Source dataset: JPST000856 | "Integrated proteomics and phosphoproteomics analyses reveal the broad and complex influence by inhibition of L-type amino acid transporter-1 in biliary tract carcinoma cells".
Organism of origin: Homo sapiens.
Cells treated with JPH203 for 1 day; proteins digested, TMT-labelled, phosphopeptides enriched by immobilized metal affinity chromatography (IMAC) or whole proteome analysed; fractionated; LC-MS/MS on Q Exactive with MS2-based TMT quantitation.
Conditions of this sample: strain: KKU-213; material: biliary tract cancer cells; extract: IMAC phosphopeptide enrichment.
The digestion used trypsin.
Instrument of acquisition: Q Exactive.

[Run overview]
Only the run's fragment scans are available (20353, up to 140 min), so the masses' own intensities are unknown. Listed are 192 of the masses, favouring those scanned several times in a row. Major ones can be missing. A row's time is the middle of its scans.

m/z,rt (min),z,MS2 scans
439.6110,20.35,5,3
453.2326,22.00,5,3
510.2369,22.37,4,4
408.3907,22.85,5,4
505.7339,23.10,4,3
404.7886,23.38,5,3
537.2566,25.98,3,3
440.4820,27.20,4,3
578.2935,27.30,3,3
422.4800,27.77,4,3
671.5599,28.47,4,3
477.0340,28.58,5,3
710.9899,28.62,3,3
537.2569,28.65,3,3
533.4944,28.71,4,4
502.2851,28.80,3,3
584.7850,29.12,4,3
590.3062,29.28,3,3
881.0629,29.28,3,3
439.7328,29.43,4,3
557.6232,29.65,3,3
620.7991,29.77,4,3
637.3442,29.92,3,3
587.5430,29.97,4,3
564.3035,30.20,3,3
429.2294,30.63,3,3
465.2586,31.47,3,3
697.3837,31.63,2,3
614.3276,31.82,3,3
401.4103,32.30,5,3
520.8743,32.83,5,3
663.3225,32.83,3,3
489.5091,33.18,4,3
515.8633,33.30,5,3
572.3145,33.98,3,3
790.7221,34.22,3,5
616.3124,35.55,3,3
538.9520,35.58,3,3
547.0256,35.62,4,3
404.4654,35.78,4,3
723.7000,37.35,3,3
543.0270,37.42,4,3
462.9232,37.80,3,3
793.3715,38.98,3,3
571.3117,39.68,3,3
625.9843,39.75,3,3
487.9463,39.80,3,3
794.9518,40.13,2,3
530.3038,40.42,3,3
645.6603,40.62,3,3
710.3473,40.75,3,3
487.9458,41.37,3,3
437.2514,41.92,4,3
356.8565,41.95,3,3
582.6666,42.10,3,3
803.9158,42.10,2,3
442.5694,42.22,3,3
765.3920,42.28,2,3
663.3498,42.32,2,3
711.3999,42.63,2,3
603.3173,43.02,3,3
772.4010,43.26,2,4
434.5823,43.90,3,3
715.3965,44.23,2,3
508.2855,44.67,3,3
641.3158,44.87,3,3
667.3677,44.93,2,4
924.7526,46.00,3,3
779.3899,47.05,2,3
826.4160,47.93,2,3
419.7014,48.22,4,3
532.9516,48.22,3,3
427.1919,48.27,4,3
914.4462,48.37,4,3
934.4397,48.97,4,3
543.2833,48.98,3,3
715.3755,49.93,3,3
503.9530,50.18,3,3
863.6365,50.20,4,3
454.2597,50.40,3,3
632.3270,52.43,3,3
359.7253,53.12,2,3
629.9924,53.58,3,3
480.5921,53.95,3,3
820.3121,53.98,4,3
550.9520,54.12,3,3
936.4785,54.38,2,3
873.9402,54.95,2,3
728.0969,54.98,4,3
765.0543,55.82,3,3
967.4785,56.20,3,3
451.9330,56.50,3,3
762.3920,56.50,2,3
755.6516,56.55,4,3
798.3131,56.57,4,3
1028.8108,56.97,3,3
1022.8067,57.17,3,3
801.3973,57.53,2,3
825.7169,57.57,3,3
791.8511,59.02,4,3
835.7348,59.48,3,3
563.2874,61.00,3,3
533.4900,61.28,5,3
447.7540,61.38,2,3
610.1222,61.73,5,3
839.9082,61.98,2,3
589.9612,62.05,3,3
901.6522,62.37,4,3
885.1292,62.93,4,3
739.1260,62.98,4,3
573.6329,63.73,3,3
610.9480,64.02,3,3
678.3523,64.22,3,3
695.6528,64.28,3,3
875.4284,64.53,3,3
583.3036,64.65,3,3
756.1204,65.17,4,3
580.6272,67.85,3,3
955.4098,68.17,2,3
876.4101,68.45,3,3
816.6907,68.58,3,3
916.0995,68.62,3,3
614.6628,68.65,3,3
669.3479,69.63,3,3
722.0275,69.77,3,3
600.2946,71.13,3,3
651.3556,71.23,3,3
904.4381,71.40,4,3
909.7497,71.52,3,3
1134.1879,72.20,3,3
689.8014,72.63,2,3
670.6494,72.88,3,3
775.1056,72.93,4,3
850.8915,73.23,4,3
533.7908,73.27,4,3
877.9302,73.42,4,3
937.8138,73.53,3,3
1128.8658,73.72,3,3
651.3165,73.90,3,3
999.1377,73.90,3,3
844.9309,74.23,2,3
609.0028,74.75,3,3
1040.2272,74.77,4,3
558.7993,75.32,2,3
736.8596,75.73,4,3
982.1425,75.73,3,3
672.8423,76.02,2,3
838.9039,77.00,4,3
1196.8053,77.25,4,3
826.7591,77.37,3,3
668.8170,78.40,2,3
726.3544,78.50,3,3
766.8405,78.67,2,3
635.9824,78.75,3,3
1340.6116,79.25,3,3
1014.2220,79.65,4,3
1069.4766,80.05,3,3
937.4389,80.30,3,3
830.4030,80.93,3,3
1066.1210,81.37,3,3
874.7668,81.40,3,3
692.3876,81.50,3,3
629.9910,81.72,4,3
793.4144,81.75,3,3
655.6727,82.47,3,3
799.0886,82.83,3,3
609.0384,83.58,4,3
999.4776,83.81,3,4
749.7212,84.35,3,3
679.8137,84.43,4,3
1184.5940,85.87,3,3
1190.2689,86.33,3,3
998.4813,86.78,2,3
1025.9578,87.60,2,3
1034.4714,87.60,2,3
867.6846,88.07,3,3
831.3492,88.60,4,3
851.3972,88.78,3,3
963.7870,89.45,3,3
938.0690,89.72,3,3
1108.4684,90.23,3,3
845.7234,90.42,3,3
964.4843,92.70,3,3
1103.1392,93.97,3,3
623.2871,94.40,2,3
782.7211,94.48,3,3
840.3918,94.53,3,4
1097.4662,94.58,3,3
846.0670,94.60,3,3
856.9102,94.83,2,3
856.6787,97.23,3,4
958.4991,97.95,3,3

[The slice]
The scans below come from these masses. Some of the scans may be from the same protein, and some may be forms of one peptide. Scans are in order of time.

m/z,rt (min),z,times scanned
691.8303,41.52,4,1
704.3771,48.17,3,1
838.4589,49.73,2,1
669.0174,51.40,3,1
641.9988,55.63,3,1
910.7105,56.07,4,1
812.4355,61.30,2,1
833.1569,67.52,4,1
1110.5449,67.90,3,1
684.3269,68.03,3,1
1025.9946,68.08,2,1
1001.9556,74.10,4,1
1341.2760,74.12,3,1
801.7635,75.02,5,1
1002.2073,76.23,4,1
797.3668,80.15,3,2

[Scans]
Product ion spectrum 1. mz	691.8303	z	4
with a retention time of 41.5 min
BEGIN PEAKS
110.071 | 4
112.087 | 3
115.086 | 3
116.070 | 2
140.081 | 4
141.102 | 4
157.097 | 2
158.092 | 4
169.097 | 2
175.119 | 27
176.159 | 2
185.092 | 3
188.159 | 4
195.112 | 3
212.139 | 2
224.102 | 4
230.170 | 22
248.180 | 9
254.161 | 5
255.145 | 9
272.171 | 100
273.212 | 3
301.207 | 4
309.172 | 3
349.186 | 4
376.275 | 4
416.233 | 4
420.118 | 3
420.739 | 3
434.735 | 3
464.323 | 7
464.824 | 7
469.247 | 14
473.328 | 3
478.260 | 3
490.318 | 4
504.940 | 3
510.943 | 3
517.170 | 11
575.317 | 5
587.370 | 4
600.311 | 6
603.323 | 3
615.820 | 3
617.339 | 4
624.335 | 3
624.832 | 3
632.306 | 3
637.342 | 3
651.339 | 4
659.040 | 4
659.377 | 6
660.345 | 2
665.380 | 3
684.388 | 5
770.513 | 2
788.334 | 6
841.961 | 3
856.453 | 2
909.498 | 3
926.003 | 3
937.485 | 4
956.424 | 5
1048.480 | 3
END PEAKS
Suggested sequence: (+229.16)-AC(+57.02)RPPGS(+79.97)PGRAPPPTPAPSGC(+57.02)DPR (90%)
Source protein: Protein phosphatase 1 regulatory subunit 3D (PPP1R3D, O95685)
Labelled peaks: R-NH3 immonium (112.09) | AP-CO internal (141.10) | PS-CO internal (157.10) | y1-NH3 (158.09) | AP internal (169.10) | y1 (175.12) | PS internal (185.09) | PP internal (195.11) | cleaved tag (230.17) | y2-H2O (254.16) | y2-NH3 (255.15) | y2 (272.17) | a1 (273.21) | b1 (301.21) | b3 2+ (309.17) | b4-NH3 2+ (349.19) | SGC(+57.02)D internal (420.12) | b6 2+ (434.74) | b7-H3PO4 2+ (469.25) | PSGC(+57.02)D internal (517.17) | b3-NH3 (600.31) | b3 (617.34) | b10-H3PO4 2+ (624.34) | b10-H3PO4 2+ M+1 (624.83) | y7 (788.33) | b7-H3PO4 (937.49) | y9 (956.42)

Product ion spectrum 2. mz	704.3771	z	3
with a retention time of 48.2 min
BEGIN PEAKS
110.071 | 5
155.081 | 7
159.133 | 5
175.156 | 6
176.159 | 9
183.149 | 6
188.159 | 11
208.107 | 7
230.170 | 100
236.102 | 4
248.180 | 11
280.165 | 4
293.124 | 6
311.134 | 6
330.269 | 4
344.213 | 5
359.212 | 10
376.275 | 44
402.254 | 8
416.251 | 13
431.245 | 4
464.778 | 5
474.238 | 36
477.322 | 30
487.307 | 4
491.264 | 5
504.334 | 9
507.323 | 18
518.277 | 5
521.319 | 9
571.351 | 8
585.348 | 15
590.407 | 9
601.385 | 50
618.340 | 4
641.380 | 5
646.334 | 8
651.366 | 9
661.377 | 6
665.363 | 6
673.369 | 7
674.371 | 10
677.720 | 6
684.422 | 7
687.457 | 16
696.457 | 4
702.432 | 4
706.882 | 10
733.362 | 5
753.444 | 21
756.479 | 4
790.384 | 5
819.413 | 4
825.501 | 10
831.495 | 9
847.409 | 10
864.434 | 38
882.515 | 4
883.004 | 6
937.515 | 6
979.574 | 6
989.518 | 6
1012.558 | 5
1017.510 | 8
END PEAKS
Suggested sequence: (+229.16)-EDK(+229.16)PIQC(+57.02)T(+79.97)PQK(+229.16) (99%)
Source protein: Terminal uridylyltransferase 7 (TUT7, Q5VYS8)
Labelled peaks: cleaved tag (230.17) | b1 (359.21) | y1 (376.28) | b3 2+ (416.25) | b4 2+ (464.78) | b2 (474.24) | y2-NH3 (487.31) | y2 (504.33) | b5 2+ (521.32) | b6 2+ (585.35) | y3 (601.39) | b7 2+ (665.36) | y4-H3PO4 (684.42) | K(+229.16)PIQ internal (696.46) | b8-H3PO4 2+ (706.88) | b3 (831.50)

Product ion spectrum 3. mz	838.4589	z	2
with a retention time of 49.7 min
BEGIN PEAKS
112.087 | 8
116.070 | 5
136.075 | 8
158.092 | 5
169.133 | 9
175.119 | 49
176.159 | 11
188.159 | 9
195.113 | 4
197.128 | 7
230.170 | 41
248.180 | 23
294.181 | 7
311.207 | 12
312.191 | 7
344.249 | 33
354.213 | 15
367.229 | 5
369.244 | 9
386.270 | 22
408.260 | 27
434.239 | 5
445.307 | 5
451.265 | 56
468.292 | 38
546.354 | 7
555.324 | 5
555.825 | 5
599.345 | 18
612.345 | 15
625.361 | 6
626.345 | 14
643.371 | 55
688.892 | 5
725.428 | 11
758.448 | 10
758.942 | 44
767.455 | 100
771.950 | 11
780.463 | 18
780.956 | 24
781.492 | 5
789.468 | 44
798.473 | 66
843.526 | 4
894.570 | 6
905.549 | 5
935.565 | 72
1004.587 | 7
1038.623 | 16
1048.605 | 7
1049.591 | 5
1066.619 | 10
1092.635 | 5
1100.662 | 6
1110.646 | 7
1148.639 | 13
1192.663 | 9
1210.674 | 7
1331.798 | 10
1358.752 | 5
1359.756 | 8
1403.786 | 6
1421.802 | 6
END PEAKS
Suggested sequence: (+229.16)-RSTS(+79.97)PIIGSPPVR (98%)
Source protein: Protein PAT1 homolog 1 (PATL1, Q86TB9)
Labelled peaks: R-NH3 immonium (112.09) | y1-NH3 (158.09) | y1 (175.12) | cleaved tag (230.17) | PPV internal (294.18) | y3-NH3 (354.21) | b1 (386.27) | a2 (445.31) | y4-NH3 (451.27) | y4 (468.29) | a3 (546.35) | y5 (555.32) | b9-H3PO4 2+ (555.83) | y6 (612.35) | b4-H3PO4 (643.37) | y7 (725.43) | precursor-H3PO4 2+ (789.47) | y9 (935.57) | y10-H3PO4 (1004.59) | b9-H3PO4 (1110.65) | y12-H3PO4 (1192.66)

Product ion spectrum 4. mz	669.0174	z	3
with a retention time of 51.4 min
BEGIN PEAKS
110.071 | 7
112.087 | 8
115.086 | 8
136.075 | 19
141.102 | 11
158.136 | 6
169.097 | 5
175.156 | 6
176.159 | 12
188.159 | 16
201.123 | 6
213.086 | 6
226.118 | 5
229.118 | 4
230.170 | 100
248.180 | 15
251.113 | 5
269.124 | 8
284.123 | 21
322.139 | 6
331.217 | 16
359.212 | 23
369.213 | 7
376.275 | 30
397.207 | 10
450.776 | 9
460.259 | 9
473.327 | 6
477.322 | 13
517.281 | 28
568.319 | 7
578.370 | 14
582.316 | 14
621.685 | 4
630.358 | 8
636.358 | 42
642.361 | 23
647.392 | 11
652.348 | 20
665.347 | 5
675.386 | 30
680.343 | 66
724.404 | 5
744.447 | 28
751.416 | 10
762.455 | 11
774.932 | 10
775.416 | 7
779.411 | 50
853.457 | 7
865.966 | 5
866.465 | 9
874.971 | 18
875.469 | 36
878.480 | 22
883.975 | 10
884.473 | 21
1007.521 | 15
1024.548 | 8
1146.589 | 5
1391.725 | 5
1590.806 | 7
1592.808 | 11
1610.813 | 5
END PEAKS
Suggested sequence: (+229.16)-ETGYVVERPS(+79.97)TTK(+229.16) (98%)
Source protein: Bcl-2-associated transcription factor 1 (BCLAF1, Q9NYF8)
Labelled peaks: R-NH3 immonium (112.09) | Y immonium (136.08) | VE-CO internal (201.12) | VE internal (229.12) | cleaved tag (230.17) | TGY internal (322.14) | a1 (331.22) | b1 (359.21) | y1 (376.28) | y6-H3PO4 2+ (450.78) | b2 (460.26) | y2 (477.32) | b3 (517.28) | y3 (578.37) | b8 2+ (582.32) | precursor-H3PO4 3+ (636.36) | y4-H3PO4 (647.39) | a4 (652.35) | b10-H3PO4 2+ (665.35) | b4 (680.34) | y11-H3PO4 2+ (724.40) | y5-H3PO4 (744.45) | a5 (751.42) | y12-H3PO4 2+ (774.93) | b5 (779.41) | b6 (878.48) | b7 (1007.52) | b8-NH3 (1146.59)

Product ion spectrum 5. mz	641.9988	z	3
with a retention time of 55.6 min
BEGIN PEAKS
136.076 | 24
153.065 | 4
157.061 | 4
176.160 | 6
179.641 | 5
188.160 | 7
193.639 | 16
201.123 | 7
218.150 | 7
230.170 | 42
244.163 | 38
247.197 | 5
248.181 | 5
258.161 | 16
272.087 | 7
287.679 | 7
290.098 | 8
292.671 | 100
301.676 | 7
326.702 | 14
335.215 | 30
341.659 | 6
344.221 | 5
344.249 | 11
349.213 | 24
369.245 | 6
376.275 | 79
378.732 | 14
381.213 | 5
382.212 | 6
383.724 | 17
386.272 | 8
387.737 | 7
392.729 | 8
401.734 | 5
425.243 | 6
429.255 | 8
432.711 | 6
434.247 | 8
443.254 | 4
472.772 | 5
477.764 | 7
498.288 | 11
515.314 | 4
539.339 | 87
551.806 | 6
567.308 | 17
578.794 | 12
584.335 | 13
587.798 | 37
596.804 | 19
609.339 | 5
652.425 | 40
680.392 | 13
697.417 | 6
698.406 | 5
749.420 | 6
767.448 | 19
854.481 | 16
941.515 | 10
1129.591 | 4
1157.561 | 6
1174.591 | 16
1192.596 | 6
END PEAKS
Suggested sequence: (+229.16)-RES(+79.97)LSTSSDLYK(+229.16) (99%)
Source protein: Pumilio homolog 2 (PUM2, Q8TB72)
Labelled peaks: Y immonium (136.08) | b1 2+ (193.64) | LS internal (201.12) | cleaved tag (230.17) | b2 2+ (258.16) | SSD-H2O internal (272.09) | SSD internal (290.10) | b3-H3PO4 2+ (292.67) | b3 2+ (341.66) | b4-H3PO4 2+ (349.21) | y1 (376.28) | b1 (386.27) | b5-H3PO4 2+ (392.73) | b5-H2O 2+ (432.71) | b6-H3PO4 2+ (443.25) | b2-NH3 (498.29) | b2 (515.31) | y2 (539.34) | b3-H3PO4 (584.34) | b9-H3PO4 2+ (587.80) | precursor-H3PO4 3+ (609.34) | y3 (652.43) | b4-H3PO4 (697.42) | y4 (767.45) | y5 (854.48) | y6 (941.52) | y8 (1129.59) | b9-H3PO4 (1174.59)

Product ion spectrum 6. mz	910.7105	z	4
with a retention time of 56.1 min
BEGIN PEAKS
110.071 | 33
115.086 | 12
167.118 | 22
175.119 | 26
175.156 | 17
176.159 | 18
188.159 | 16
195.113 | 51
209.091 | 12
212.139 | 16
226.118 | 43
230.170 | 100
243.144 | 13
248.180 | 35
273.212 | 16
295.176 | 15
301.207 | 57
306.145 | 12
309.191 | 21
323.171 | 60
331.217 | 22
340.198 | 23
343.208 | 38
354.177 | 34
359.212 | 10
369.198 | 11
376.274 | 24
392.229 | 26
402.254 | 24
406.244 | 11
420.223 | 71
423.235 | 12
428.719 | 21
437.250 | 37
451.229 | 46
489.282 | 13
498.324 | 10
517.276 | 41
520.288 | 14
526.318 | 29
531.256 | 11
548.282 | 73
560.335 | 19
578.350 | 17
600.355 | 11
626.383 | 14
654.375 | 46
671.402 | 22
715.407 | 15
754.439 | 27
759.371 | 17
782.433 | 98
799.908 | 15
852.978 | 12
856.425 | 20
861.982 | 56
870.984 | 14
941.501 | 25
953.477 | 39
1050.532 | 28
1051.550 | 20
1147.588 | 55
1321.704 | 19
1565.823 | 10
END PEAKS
Suggested sequence: (+229.16)-APQQQPPPQQPPPPQPPPQQPPPPPSYS(+79.97)PAR at M+2 (60%); (+229.16)-APQQQPPPQQPPPPQPPPQQPPPPPS(+79.97)YSPAR at M+2 (15%); (+229.16)-APQQQPPPQQPPPPQPPPQ(+0.98)QPPPPPSYS(+79.97)PAR at M+1 (5%); (+229.16)-APQQQPPPQQPPPPQPPPQQ(+0.98)PPPPPSYS(+79.97)PAR at M+1 (5%); something unlisted (15%)
Source protein: Heterogeneous nuclear ribonucleoprotein U-like protein 1 (HNRNPUL1, Q9BUJ2)
Labelled peaks for the first candidate: y1 (175.12) | cleaved tag (230.17) | a1 (273.21) | b1 (301.21) | QPP internal (323.17) | y3 (343.21) | PQQ internal (354.18) | QPPP internal (420.22) | y8-H3PO4 2+ (428.72) | QQPP internal (451.23) | a3 (498.32) | PPPPQ internal (517.28) | b3 (526.32) | PPPQQ internal (548.28) | a4 (626.38) | b4 (654.38) | a5 (754.44) | y7-H3PO4 (759.37) | b5 (782.43) | y8-H3PO4 (856.43) | y9-H3PO4 (953.48) | y10-H3PO4 (1050.53) | y11-H3PO4 (1147.59)

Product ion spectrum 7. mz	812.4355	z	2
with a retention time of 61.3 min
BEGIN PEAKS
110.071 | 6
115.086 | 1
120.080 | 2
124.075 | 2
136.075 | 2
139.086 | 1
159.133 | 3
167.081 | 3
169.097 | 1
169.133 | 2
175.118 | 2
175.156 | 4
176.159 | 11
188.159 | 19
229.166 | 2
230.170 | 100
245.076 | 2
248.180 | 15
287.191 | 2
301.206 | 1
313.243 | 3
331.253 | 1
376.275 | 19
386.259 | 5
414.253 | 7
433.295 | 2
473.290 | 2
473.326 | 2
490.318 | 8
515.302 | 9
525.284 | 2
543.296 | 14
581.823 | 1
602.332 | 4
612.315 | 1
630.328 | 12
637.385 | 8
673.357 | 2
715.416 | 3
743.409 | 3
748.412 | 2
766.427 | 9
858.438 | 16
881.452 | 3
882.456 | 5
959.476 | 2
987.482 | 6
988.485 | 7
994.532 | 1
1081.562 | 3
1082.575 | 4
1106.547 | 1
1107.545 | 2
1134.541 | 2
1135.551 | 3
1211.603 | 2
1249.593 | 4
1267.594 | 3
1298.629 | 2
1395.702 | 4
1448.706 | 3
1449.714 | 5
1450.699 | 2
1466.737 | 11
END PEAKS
Suggested sequence: (+229.16)-PSESIDEFNK(+229.16) (99%)
Source protein: Bcl-2-associated transcription factor 1 (BCLAF1, Q9NYF8)
Labelled peaks: F immonium (120.08) | cleaved tag (230.17) | y1 (376.28) | a2 (386.26) | b2 (414.25) | y2-NH3 (473.29) | y2 (490.32) | a3 (515.30) | b3-H2O (525.28) | b3 (543.30) | a4 (602.33) | b4-H2O (612.32) | b4 (630.33) | y3 (637.39) | a5 (715.42) | b5 (743.41) | y4-H2O (748.41) | y4 (766.43) | b6 (858.44) | y5 (881.45) | b7 (987.48) | b7 M+1 (988.49) | y6 (994.53) | y7 (1081.56) | a8 (1106.55) | b8 (1134.54)

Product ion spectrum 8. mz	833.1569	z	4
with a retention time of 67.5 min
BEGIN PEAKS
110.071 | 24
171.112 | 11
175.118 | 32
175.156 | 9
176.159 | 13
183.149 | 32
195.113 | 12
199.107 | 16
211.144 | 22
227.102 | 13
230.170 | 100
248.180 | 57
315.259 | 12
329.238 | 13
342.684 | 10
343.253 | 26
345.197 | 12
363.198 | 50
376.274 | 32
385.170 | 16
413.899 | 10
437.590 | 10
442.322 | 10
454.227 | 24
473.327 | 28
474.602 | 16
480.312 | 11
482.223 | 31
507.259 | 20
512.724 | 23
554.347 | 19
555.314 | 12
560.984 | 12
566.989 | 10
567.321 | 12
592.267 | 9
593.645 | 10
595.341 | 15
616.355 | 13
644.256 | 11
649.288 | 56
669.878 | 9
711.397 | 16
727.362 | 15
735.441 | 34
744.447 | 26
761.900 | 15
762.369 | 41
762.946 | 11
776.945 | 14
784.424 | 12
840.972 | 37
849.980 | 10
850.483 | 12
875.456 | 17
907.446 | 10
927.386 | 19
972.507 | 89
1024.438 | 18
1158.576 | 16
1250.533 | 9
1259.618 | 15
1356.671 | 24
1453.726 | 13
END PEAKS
Suggested sequence: (+229.16)-DGRGS(+79.97)EK(+229.16)S(+79.97)VTIQPPTGEPLLGNDSTR (50%); (+229.16)-DGRGS(+79.97)EK(+229.16)SVT(+79.97)IQPPTGEPLLGNDSTR (45%)
Positional isomers that this scan does not fully resolve.
Source protein: Vang-like protein 1 (VANGL1, Q8TAA9)
Labelled peaks for the first candidate: y1 (175.12) | cleaved tag (230.17) | b5-H3PO4 2+ (342.68) | b1 (345.20) | y3 (363.20) | PTGE internal (385.17) | PPTGE internal (482.22) | y5 (592.27) | y6 (649.29) | y14 2+ (727.36) | y7 (762.37) | y8 (875.46) | y9 (972.51) | y11 (1158.58) | y12 (1259.62) | y13 (1356.67) | y14 (1453.73)

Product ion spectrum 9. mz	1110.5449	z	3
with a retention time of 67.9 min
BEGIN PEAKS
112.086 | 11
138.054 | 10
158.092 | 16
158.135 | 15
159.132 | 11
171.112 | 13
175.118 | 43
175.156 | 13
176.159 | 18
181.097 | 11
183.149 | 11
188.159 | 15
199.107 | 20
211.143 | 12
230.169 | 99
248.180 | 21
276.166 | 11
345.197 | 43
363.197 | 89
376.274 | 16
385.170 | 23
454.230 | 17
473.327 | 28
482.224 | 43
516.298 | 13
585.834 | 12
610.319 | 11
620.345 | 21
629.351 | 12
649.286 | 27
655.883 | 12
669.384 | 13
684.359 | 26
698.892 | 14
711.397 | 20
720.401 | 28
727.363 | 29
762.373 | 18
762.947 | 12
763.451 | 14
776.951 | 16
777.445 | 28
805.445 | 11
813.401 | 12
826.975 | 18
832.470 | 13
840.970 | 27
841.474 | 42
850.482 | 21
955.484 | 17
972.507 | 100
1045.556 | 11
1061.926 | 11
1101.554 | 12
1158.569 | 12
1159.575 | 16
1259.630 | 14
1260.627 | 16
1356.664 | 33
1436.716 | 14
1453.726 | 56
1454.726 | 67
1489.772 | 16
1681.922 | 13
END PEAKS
Suggested sequence: (+229.16)-DGRGS(+79.97)EK(+229.16)SVT(+79.97)IQPPTGEPLLGNDSTR (85%); (+229.16)-DGRGS(+79.97)EK(+229.16)S(+79.97)VTIQPPTGEPLLGNDSTR (10%)
Positional isomers that this scan does not fully resolve.
Source protein: Vang-like protein 1 (VANGL1, Q8TAA9)
Labelled peaks for the first candidate: R-NH3 immonium (112.09) | y1-NH3 (158.09) | LG internal (171.11) | y1 (175.12) | PT-H2O internal (181.10) | PL-CO internal (183.15) | PT internal (199.11) | PL internal (211.14) | cleaved tag (230.17) | y2 (276.17) | b1 (345.20) | y3 (363.20) | PTGE internal (385.17) | PPTGE internal (482.22) | b7-H3PO4 2+ (585.83) | PLLGND internal (610.32) | b8-H3PO4 2+ (629.35) | y6 (649.29) | b5-H3PO4 (684.36) | y14 2+ (727.36) | y7 (762.37) | b6-H3PO4 (813.40) | y9-NH3 (955.48) | y9 (972.51) | y10 (1101.55) | y11 (1158.57) | y11 M+1 (1159.58) | y12 (1259.63) | y12 M+1 (1260.63) | y13 (1356.66) | b9-H2O (1436.72) | y14 (1453.73) | b9 (1454.73)

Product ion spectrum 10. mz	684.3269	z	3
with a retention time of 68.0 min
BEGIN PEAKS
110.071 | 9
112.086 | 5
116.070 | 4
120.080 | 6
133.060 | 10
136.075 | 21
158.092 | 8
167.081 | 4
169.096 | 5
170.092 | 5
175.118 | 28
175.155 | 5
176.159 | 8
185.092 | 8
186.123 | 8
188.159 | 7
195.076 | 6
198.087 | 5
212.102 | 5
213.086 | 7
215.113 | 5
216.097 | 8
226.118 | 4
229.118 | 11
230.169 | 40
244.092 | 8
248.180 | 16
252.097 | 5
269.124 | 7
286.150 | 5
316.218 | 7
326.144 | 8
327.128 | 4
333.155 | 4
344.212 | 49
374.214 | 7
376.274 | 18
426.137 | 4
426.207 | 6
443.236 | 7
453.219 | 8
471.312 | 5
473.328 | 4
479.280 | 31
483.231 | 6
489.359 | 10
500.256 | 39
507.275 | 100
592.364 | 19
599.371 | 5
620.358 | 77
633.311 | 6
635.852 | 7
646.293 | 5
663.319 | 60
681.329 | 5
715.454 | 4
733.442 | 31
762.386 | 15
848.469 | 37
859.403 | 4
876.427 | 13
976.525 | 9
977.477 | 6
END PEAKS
Suggested sequence: (+229.16)-NYILDQTNVYGS(+79.97)AQR (90%)
Source protein: Heterogeneous nuclear ribonucleoprotein U-like protein 1 (HNRNPUL1, Q9BUJ2)
Labelled peaks: R-NH3 immonium (112.09) | Y immonium (136.08) | y1-NH3 (158.09) | y1 (175.12) | TN-H2O internal (198.09) | TN internal (216.10) | LD internal (229.12) | cleaved tag (230.17) | DQ internal (244.09) | y2-NH3 (286.15) | a1 (316.22) | b1 (344.21) | y3 (374.21) | y4-H3PO4 (443.24) | a2 (479.28) | y5-H3PO4 (500.26) | b2 (507.28) | a3 (592.36) | b3 (620.36) | y6-H3PO4 (663.32) | b4 (733.44) | y7-H3PO4 (762.39) | b5 (848.47) | y8-H3PO4 (876.43) | b6 (976.53) | y9-H3PO4 (977.48)

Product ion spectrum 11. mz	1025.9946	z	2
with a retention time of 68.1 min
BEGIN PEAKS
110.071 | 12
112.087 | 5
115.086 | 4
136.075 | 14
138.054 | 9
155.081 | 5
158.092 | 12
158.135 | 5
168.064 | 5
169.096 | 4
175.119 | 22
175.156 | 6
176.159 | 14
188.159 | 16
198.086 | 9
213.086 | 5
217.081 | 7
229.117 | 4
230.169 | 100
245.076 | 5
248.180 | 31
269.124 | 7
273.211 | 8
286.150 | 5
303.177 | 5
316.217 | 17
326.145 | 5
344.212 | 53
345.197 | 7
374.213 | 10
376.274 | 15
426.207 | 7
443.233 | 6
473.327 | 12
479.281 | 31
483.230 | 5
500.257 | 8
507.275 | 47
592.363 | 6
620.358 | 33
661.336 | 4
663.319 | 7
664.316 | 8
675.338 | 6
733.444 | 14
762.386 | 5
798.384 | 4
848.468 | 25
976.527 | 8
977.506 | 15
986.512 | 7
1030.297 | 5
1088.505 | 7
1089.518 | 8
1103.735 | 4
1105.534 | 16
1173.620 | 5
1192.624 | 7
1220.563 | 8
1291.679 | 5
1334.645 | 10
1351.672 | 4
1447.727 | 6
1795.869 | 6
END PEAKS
Same neutral mass as scan 10, at another charge and at about the same time. Shared peaks include that scan's b1, b2, b3, b4, b5, b6, y1 and y3.
Suggested sequence: (+229.16)-NYILDQTNVYGS(+79.97)AQR (99%)
Source protein: Heterogeneous nuclear ribonucleoprotein U-like protein 1 (HNRNPUL1, Q9BUJ2)
Labelled peaks: R-NH3 immonium (112.09) | Y immonium (136.08) | y1-NH3 (158.09) | y1 (175.12) | LD internal (229.12) | cleaved tag (230.17) | y2-NH3 (286.15) | y2 (303.18) | a1 (316.22) | b1 (344.21) | y3 (374.21) | y4-H3PO4 (443.23) | a2 (479.28) | y5-H3PO4 (500.26) | b2 (507.28) | a3 (592.36) | b3 (620.36) | y6-H3PO4 (663.32) | b4 (733.44) | y7-H3PO4 (762.39) | b5 (848.47) | b6 (976.53) | y10-H3PO4 (1105.53) | y11-H3PO4 (1220.56)

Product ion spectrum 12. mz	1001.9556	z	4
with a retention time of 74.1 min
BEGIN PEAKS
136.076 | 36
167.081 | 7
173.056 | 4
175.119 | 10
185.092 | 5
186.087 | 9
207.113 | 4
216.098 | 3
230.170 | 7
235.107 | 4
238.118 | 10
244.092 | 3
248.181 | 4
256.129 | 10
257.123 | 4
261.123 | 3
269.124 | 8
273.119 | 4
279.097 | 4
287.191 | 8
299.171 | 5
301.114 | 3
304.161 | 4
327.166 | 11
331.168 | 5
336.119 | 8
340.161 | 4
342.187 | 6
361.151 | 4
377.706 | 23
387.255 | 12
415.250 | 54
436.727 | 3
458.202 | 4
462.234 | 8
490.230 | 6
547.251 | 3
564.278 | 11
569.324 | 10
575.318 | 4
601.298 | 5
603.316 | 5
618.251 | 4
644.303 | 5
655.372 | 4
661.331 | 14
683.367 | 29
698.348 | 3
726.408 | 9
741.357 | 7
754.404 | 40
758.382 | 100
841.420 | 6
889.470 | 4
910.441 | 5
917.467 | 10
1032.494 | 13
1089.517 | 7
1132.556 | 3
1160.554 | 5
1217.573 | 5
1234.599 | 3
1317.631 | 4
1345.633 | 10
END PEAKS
Suggested sequence: (+229.16)-GQPGNAYDGAGQPSAAYLSMSQGAVANANST(+79.97)PPPYER at M+1 (75%); (+229.16)-GQPGNAYDGAGQPSAAYLSMSQGAVANANS(+79.97)TPPPYER at M+1 (5%); something unlisted (20%)
Positional isomers that this scan does not fully resolve.
Source protein: RNA-binding protein 14 (RBM14, Q96PK6), if the peptide is right
Labelled peaks for the first candidate: Y immonium (136.08) | PS-H2O internal (167.08) | DG internal (173.06) | y1 (175.12) | PS internal (185.09) | NA internal (186.09) | AY-CO internal (207.11) | SQ internal (216.10) | cleaved tag (230.17) | AY internal (235.11) | PSA-H2O internal (238.12) | DGA internal (244.09) | PSA internal (256.13) | AGQ internal (257.12) | PY internal (261.12) | PGN internal (269.12) | SQG internal (273.12) | YD internal (279.10) | b1 (287.19) | GAVA internal (299.17) | DGAG internal (301.11) | y2 (304.16) | PSAA internal (327.17) | y5 2+ (331.17) | YDG internal (336.12) | PGNA internal (340.16) | a2 (387.26) | b2 (415.25) | PSAAY internal (490.23) | y4-NH3 (547.25) | y4 (564.28) | b4 (569.32) | PSAAYL internal (603.32) | PGNAYD internal (618.25) | y5-NH3 (644.30) | a5 (655.37) | y5 (661.33) | b5 (683.37) | a6 (726.41) | y6-NH3 (741.36) | b6 (754.40) | y6 (758.38) | y7-H3PO4 (841.42) | a7 (889.47) | b7 (917.47) | b8 (1032.49) | b9 (1089.52) | a10 (1132.56) | b10 (1160.55) | b11 (1217.57) | a12 (1317.63) | b12 (1345.63)

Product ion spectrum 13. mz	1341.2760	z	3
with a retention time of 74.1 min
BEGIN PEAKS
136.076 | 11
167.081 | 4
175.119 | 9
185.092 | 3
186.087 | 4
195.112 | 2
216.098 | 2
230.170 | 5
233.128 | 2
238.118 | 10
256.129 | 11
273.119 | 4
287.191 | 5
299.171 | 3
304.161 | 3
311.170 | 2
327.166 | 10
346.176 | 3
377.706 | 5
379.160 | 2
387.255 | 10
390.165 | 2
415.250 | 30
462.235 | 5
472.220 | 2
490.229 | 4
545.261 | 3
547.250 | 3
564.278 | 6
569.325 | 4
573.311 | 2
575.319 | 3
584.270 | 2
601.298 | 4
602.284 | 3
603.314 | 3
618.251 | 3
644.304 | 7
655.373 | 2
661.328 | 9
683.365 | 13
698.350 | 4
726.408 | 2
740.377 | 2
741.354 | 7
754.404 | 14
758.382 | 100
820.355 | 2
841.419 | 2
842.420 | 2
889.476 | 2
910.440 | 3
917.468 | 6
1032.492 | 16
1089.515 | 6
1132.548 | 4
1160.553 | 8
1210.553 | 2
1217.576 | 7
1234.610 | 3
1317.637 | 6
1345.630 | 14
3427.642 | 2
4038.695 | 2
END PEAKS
Suggested sequence: (+229.16)-GQPGNAYDGAGQPSAAYLSM(+15.99)SQGAVANANST(+79.97)PPPYER at M+2 (70%); (+229.16)-GQPGNAYDGAGQPSAAYLSM(+15.99)SQGAVANANS(+79.97)TPPPYER at M+2 (10%); (+229.16)-GQPGNAYDGAGQPSAAYLSM(+15.99)S(+79.97)QGAVANANSTPPPYER at M+2 (5%); something unlisted (15%)
Positional isomers that this scan does not fully resolve.
Source protein: RNA-binding protein 14 (RBM14, Q96PK6)
Labelled peaks for the first candidate: Y immonium (136.08) | PS-H2O internal (167.08) | y1 (175.12) | PS internal (185.09) | NA internal (186.09) | PP internal (195.11) | SQ internal (216.10) | cleaved tag (230.17) | PSA-H2O internal (238.12) | PSA internal (256.13) | SQG internal (273.12) | b1 (287.19) | GAVA internal (299.17) | y2 (304.16) | PSAA internal (327.17) | a2 (387.26) | PYE internal (390.17) | b2 (415.25) | PSAAY internal (490.23) | y4-NH3 (547.25) | y4 (564.28) | b4 (569.33) | PPPYE internal (584.27) | PSAAYL internal (603.31) | PGNAYD internal (618.25) | y5-NH3 (644.30) | a5 (655.37) | y5 (661.33) | b5 (683.37) | a6 (726.41) | y6-H2O (740.38) | y6-NH3 (741.35) | b6 (754.40) | y6 (758.38) | y7-H3PO4 (841.42) | y7-H3PO4 M+1 (842.42) | a7 (889.48) | b7 (917.47) | b8 (1032.49) | b9 (1089.52) | b10 (1160.55) | b11 (1217.58) | a12 (1317.64) | b12 (1345.63)

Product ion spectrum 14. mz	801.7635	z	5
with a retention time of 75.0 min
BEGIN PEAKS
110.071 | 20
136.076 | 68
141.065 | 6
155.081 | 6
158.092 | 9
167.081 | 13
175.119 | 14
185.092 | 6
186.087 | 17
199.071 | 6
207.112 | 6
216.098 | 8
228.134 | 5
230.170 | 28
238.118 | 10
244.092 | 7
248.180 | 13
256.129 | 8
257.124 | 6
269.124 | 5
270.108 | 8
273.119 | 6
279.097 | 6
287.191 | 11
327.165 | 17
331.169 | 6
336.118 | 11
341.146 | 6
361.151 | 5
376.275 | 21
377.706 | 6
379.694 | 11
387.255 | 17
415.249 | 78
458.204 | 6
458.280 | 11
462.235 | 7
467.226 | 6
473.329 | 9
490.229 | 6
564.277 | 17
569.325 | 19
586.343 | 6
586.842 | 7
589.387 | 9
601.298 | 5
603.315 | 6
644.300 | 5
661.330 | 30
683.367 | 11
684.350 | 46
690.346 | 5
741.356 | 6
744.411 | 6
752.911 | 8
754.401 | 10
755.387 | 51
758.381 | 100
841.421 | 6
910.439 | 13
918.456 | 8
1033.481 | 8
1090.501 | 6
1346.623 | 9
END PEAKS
Suggested sequence: (+229.16)-GQPGN(+0.98)AYDGAGQPS(+79.97)AAYLSMSQGAVANANSTPPPYER (90%)
Source protein: RNA-binding protein 14 (RBM14, Q96PK6)
Labelled peaks: Y immonium (136.08) | PG internal (155.08) | y1-NH3 (158.09) | y1 (175.12) | GQ internal (186.09) | SQ internal (216.10) | GAV internal (228.13) | cleaved tag (230.17) | GN(+0.98)A internal (244.09) | AGQ internal (257.12) | PGN(+0.98) internal (270.11) | SQG internal (273.12) | YD internal (279.10) | b1 (287.19) | y5 2+ (331.17) | YDG internal (336.12) | PGN(+0.98)A internal (341.15) | y6 2+ (379.69) | a2 (387.26) | b2 (415.25) | y3 (467.23) | y4 (564.28) | b4 (569.33) | y5-NH3 (644.30) | y5 (661.33) | b5 (684.35) | y6-NH3 (741.36) | b6 (755.39) | y6 (758.38) | y7-H2O (841.42) | b7 (918.46) | b8 (1033.48) | b9 (1090.50) | b12 (1346.62)

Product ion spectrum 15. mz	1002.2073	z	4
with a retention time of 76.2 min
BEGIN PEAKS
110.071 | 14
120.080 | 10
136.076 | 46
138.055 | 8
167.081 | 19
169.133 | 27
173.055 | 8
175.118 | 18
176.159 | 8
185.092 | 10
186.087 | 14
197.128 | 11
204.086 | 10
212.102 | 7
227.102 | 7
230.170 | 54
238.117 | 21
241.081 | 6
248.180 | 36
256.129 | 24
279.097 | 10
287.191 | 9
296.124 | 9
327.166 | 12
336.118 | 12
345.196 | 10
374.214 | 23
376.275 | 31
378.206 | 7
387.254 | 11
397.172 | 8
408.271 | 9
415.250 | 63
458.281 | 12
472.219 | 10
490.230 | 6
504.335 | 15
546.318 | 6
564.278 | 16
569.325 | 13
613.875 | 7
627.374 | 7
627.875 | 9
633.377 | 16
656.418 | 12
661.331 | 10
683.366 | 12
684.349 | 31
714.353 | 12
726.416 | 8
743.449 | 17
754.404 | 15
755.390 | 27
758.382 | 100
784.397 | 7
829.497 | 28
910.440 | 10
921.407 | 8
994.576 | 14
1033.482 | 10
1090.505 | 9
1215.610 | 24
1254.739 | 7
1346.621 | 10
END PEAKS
Suggested sequence: (+229.16)-GQPGNAY(+79.97)DGAGQPSAAYLSMSQGAVANANSTPPPYER at M+2 (25%); (+229.16)-GQPGN(+0.98)AY(+79.97)DGAGQPSAAYLSMSQGAVANANSTPPPYER at M+1 (15%); (+229.16)-GQPGNAYDGAGQPSAAYLSMSQGAVANANST(+79.97)PPPYER at M+2 (10%); (+229.16)-GQPGNAY(+79.97)DGAGQPSAAYLSMSQGAVAN(+0.98)ANSTPPPYER at M+1 (5%); something unlisted (45%)
Source protein: RNA-binding protein 14 (RBM14, Q96PK6), if the peptide is right
Labelled peaks for the first candidate: Y immonium (136.08) | y1 (175.12) | GAG internal (186.09) | cleaved tag (230.17) | PSA-H2O internal (238.12) | PSA internal (256.13) | b1 (287.19) | PSAA internal (327.17) | a2 (387.25) | b2 (415.25) | PSAAY internal (490.23) | y4 (564.28) | b4 (569.33) | y5 (661.33) | b5 (683.37) | b6 (754.40) | y6 (758.38)

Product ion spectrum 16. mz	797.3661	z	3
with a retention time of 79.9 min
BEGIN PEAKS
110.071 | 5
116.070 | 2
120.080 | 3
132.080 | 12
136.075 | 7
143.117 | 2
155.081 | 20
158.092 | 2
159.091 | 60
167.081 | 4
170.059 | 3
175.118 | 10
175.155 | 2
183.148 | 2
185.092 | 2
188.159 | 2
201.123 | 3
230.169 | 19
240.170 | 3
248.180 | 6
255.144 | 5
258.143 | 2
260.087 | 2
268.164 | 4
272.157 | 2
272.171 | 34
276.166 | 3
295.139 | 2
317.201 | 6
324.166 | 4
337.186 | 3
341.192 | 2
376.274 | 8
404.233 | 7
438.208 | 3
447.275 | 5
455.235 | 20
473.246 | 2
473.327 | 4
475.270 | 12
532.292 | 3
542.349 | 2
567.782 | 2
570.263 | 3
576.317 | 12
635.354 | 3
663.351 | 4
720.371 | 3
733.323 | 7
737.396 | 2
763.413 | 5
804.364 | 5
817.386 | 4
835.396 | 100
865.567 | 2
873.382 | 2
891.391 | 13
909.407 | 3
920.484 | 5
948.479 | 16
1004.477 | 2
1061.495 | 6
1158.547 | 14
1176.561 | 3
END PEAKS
Suggested sequence: (+229.16)-SSATSGDIWPGLSAYDNS(+79.97)PR (99%)
Source protein: Bcl-2-associated transcription factor 1 (BCLAF1, Q9NYF8)
Labelled peaks: Y immonium (136.08) | PG internal (155.08) | y1-NH3 (158.09) | W immonium (159.09) | y1 (175.12) | LS internal (201.12) | cleaved tag (230.17) | y2-NH3 (255.14) | GLS internal (258.14) | SGD internal (260.09) | PGL internal (268.16) | y2 (272.17) | b1 (317.20) | y3-H3PO4 (341.19) | b2 (404.23) | a3 (447.28) | y4-H3PO4 (455.24) | b3 (475.27) | y5-H3PO4 (570.26) | b4 (576.32) | a5 (635.35) | b5 (663.35) | b6 (720.37) | y6-H3PO4 (733.32) | y7-H3PO4 (804.36) | b7-H2O (817.39) | b7 (835.40) | y8-H3PO4 (891.39) | a8 (920.48) | b8 (948.48) | y9-H3PO4 (1004.48) | y10-H3PO4 (1061.50) | y11-H3PO4 (1158.55)

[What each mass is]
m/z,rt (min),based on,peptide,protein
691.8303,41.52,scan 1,(+229.16)-AC(+57.02)RPPGS(+79.97)PGRAPPPTPAPSGC(+57.02)DPR,PPP1R3D
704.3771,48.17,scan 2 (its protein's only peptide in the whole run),(+229.16)-EDK(+229.16)PIQC(+57.02)T(+79.97)PQK(+229.16),TUT7 (rests on one peptide)
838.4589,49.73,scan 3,(+229.16)-RSTS(+79.97)PIIGSPPVR,PATL1
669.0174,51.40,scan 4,(+229.16)-ETGYVVERPS(+79.97)TTK(+229.16),BCLAF1
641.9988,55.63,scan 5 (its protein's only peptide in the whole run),(+229.16)-RES(+79.97)LSTSSDLYK(+229.16),PUM2 (rests on one peptide)
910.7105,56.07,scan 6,(+229.16)-APQQQPPPQQPPPPQPPPQQPPPPPSYS(+79.97)PAR at M+2 (modification uncertain),HNRNPUL1
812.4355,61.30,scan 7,(+229.16)-PSESIDEFNK(+229.16),BCLAF1
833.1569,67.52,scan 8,(+229.16)-DGRGS(+79.97)EK(+229.16)S(+79.97)VTIQPPTGEPLLGNDSTR (site uncertain),VANGL1
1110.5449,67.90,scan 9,(+229.16)-DGRGS(+79.97)EK(+229.16)SVT(+79.97)IQPPTGEPLLGNDSTR (site uncertain),VANGL1
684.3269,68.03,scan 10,(+229.16)-NYILDQTNVYGS(+79.97)AQR,HNRNPUL1
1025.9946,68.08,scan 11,(+229.16)-NYILDQTNVYGS(+79.97)AQR,HNRNPUL1
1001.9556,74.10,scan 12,(+229.16)-GQPGNAYDGAGQPSAAYLSMSQGAVANANST(+79.97)PPPYER at M+1 (uncertain),"RBM14, if the peptide is right"
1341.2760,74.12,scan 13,(+229.16)-GQPGNAYDGAGQPSAAYLSM(+15.99)SQGAVANANST(+79.97)PPPYER at M+2 (site uncertain),RBM14
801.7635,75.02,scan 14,(+229.16)-GQPGN(+0.98)AYDGAGQPS(+79.97)AAYLSMSQGAVANANSTPPPYER,RBM14
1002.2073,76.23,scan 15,(+229.16)-GQPGNAY(+79.97)DGAGQPSAAYLSMSQGAVANANSTPPPYER at M+2 (only a guess),"RBM14, if the peptide is right"
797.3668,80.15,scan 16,(+229.16)-SSATSGDIWPGLSAYDNS(+79.97)PR,BCLAF1

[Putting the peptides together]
- Scans 4, 7 and 16: 3 peptides of Bcl-2-associated transcription factor 1 (BCLAF1, Q9NYF8). These scans cover residues 195-224 and 463-475 of its 920 residues.
- Scans 6, 10 and 11: 2 peptides of Heterogeneous nuclear ribonucleoprotein U-like protein 1 (HNRNPUL1, Q9BUJ2). These scans cover residues 501-515 and 691-721 of its 856 residues.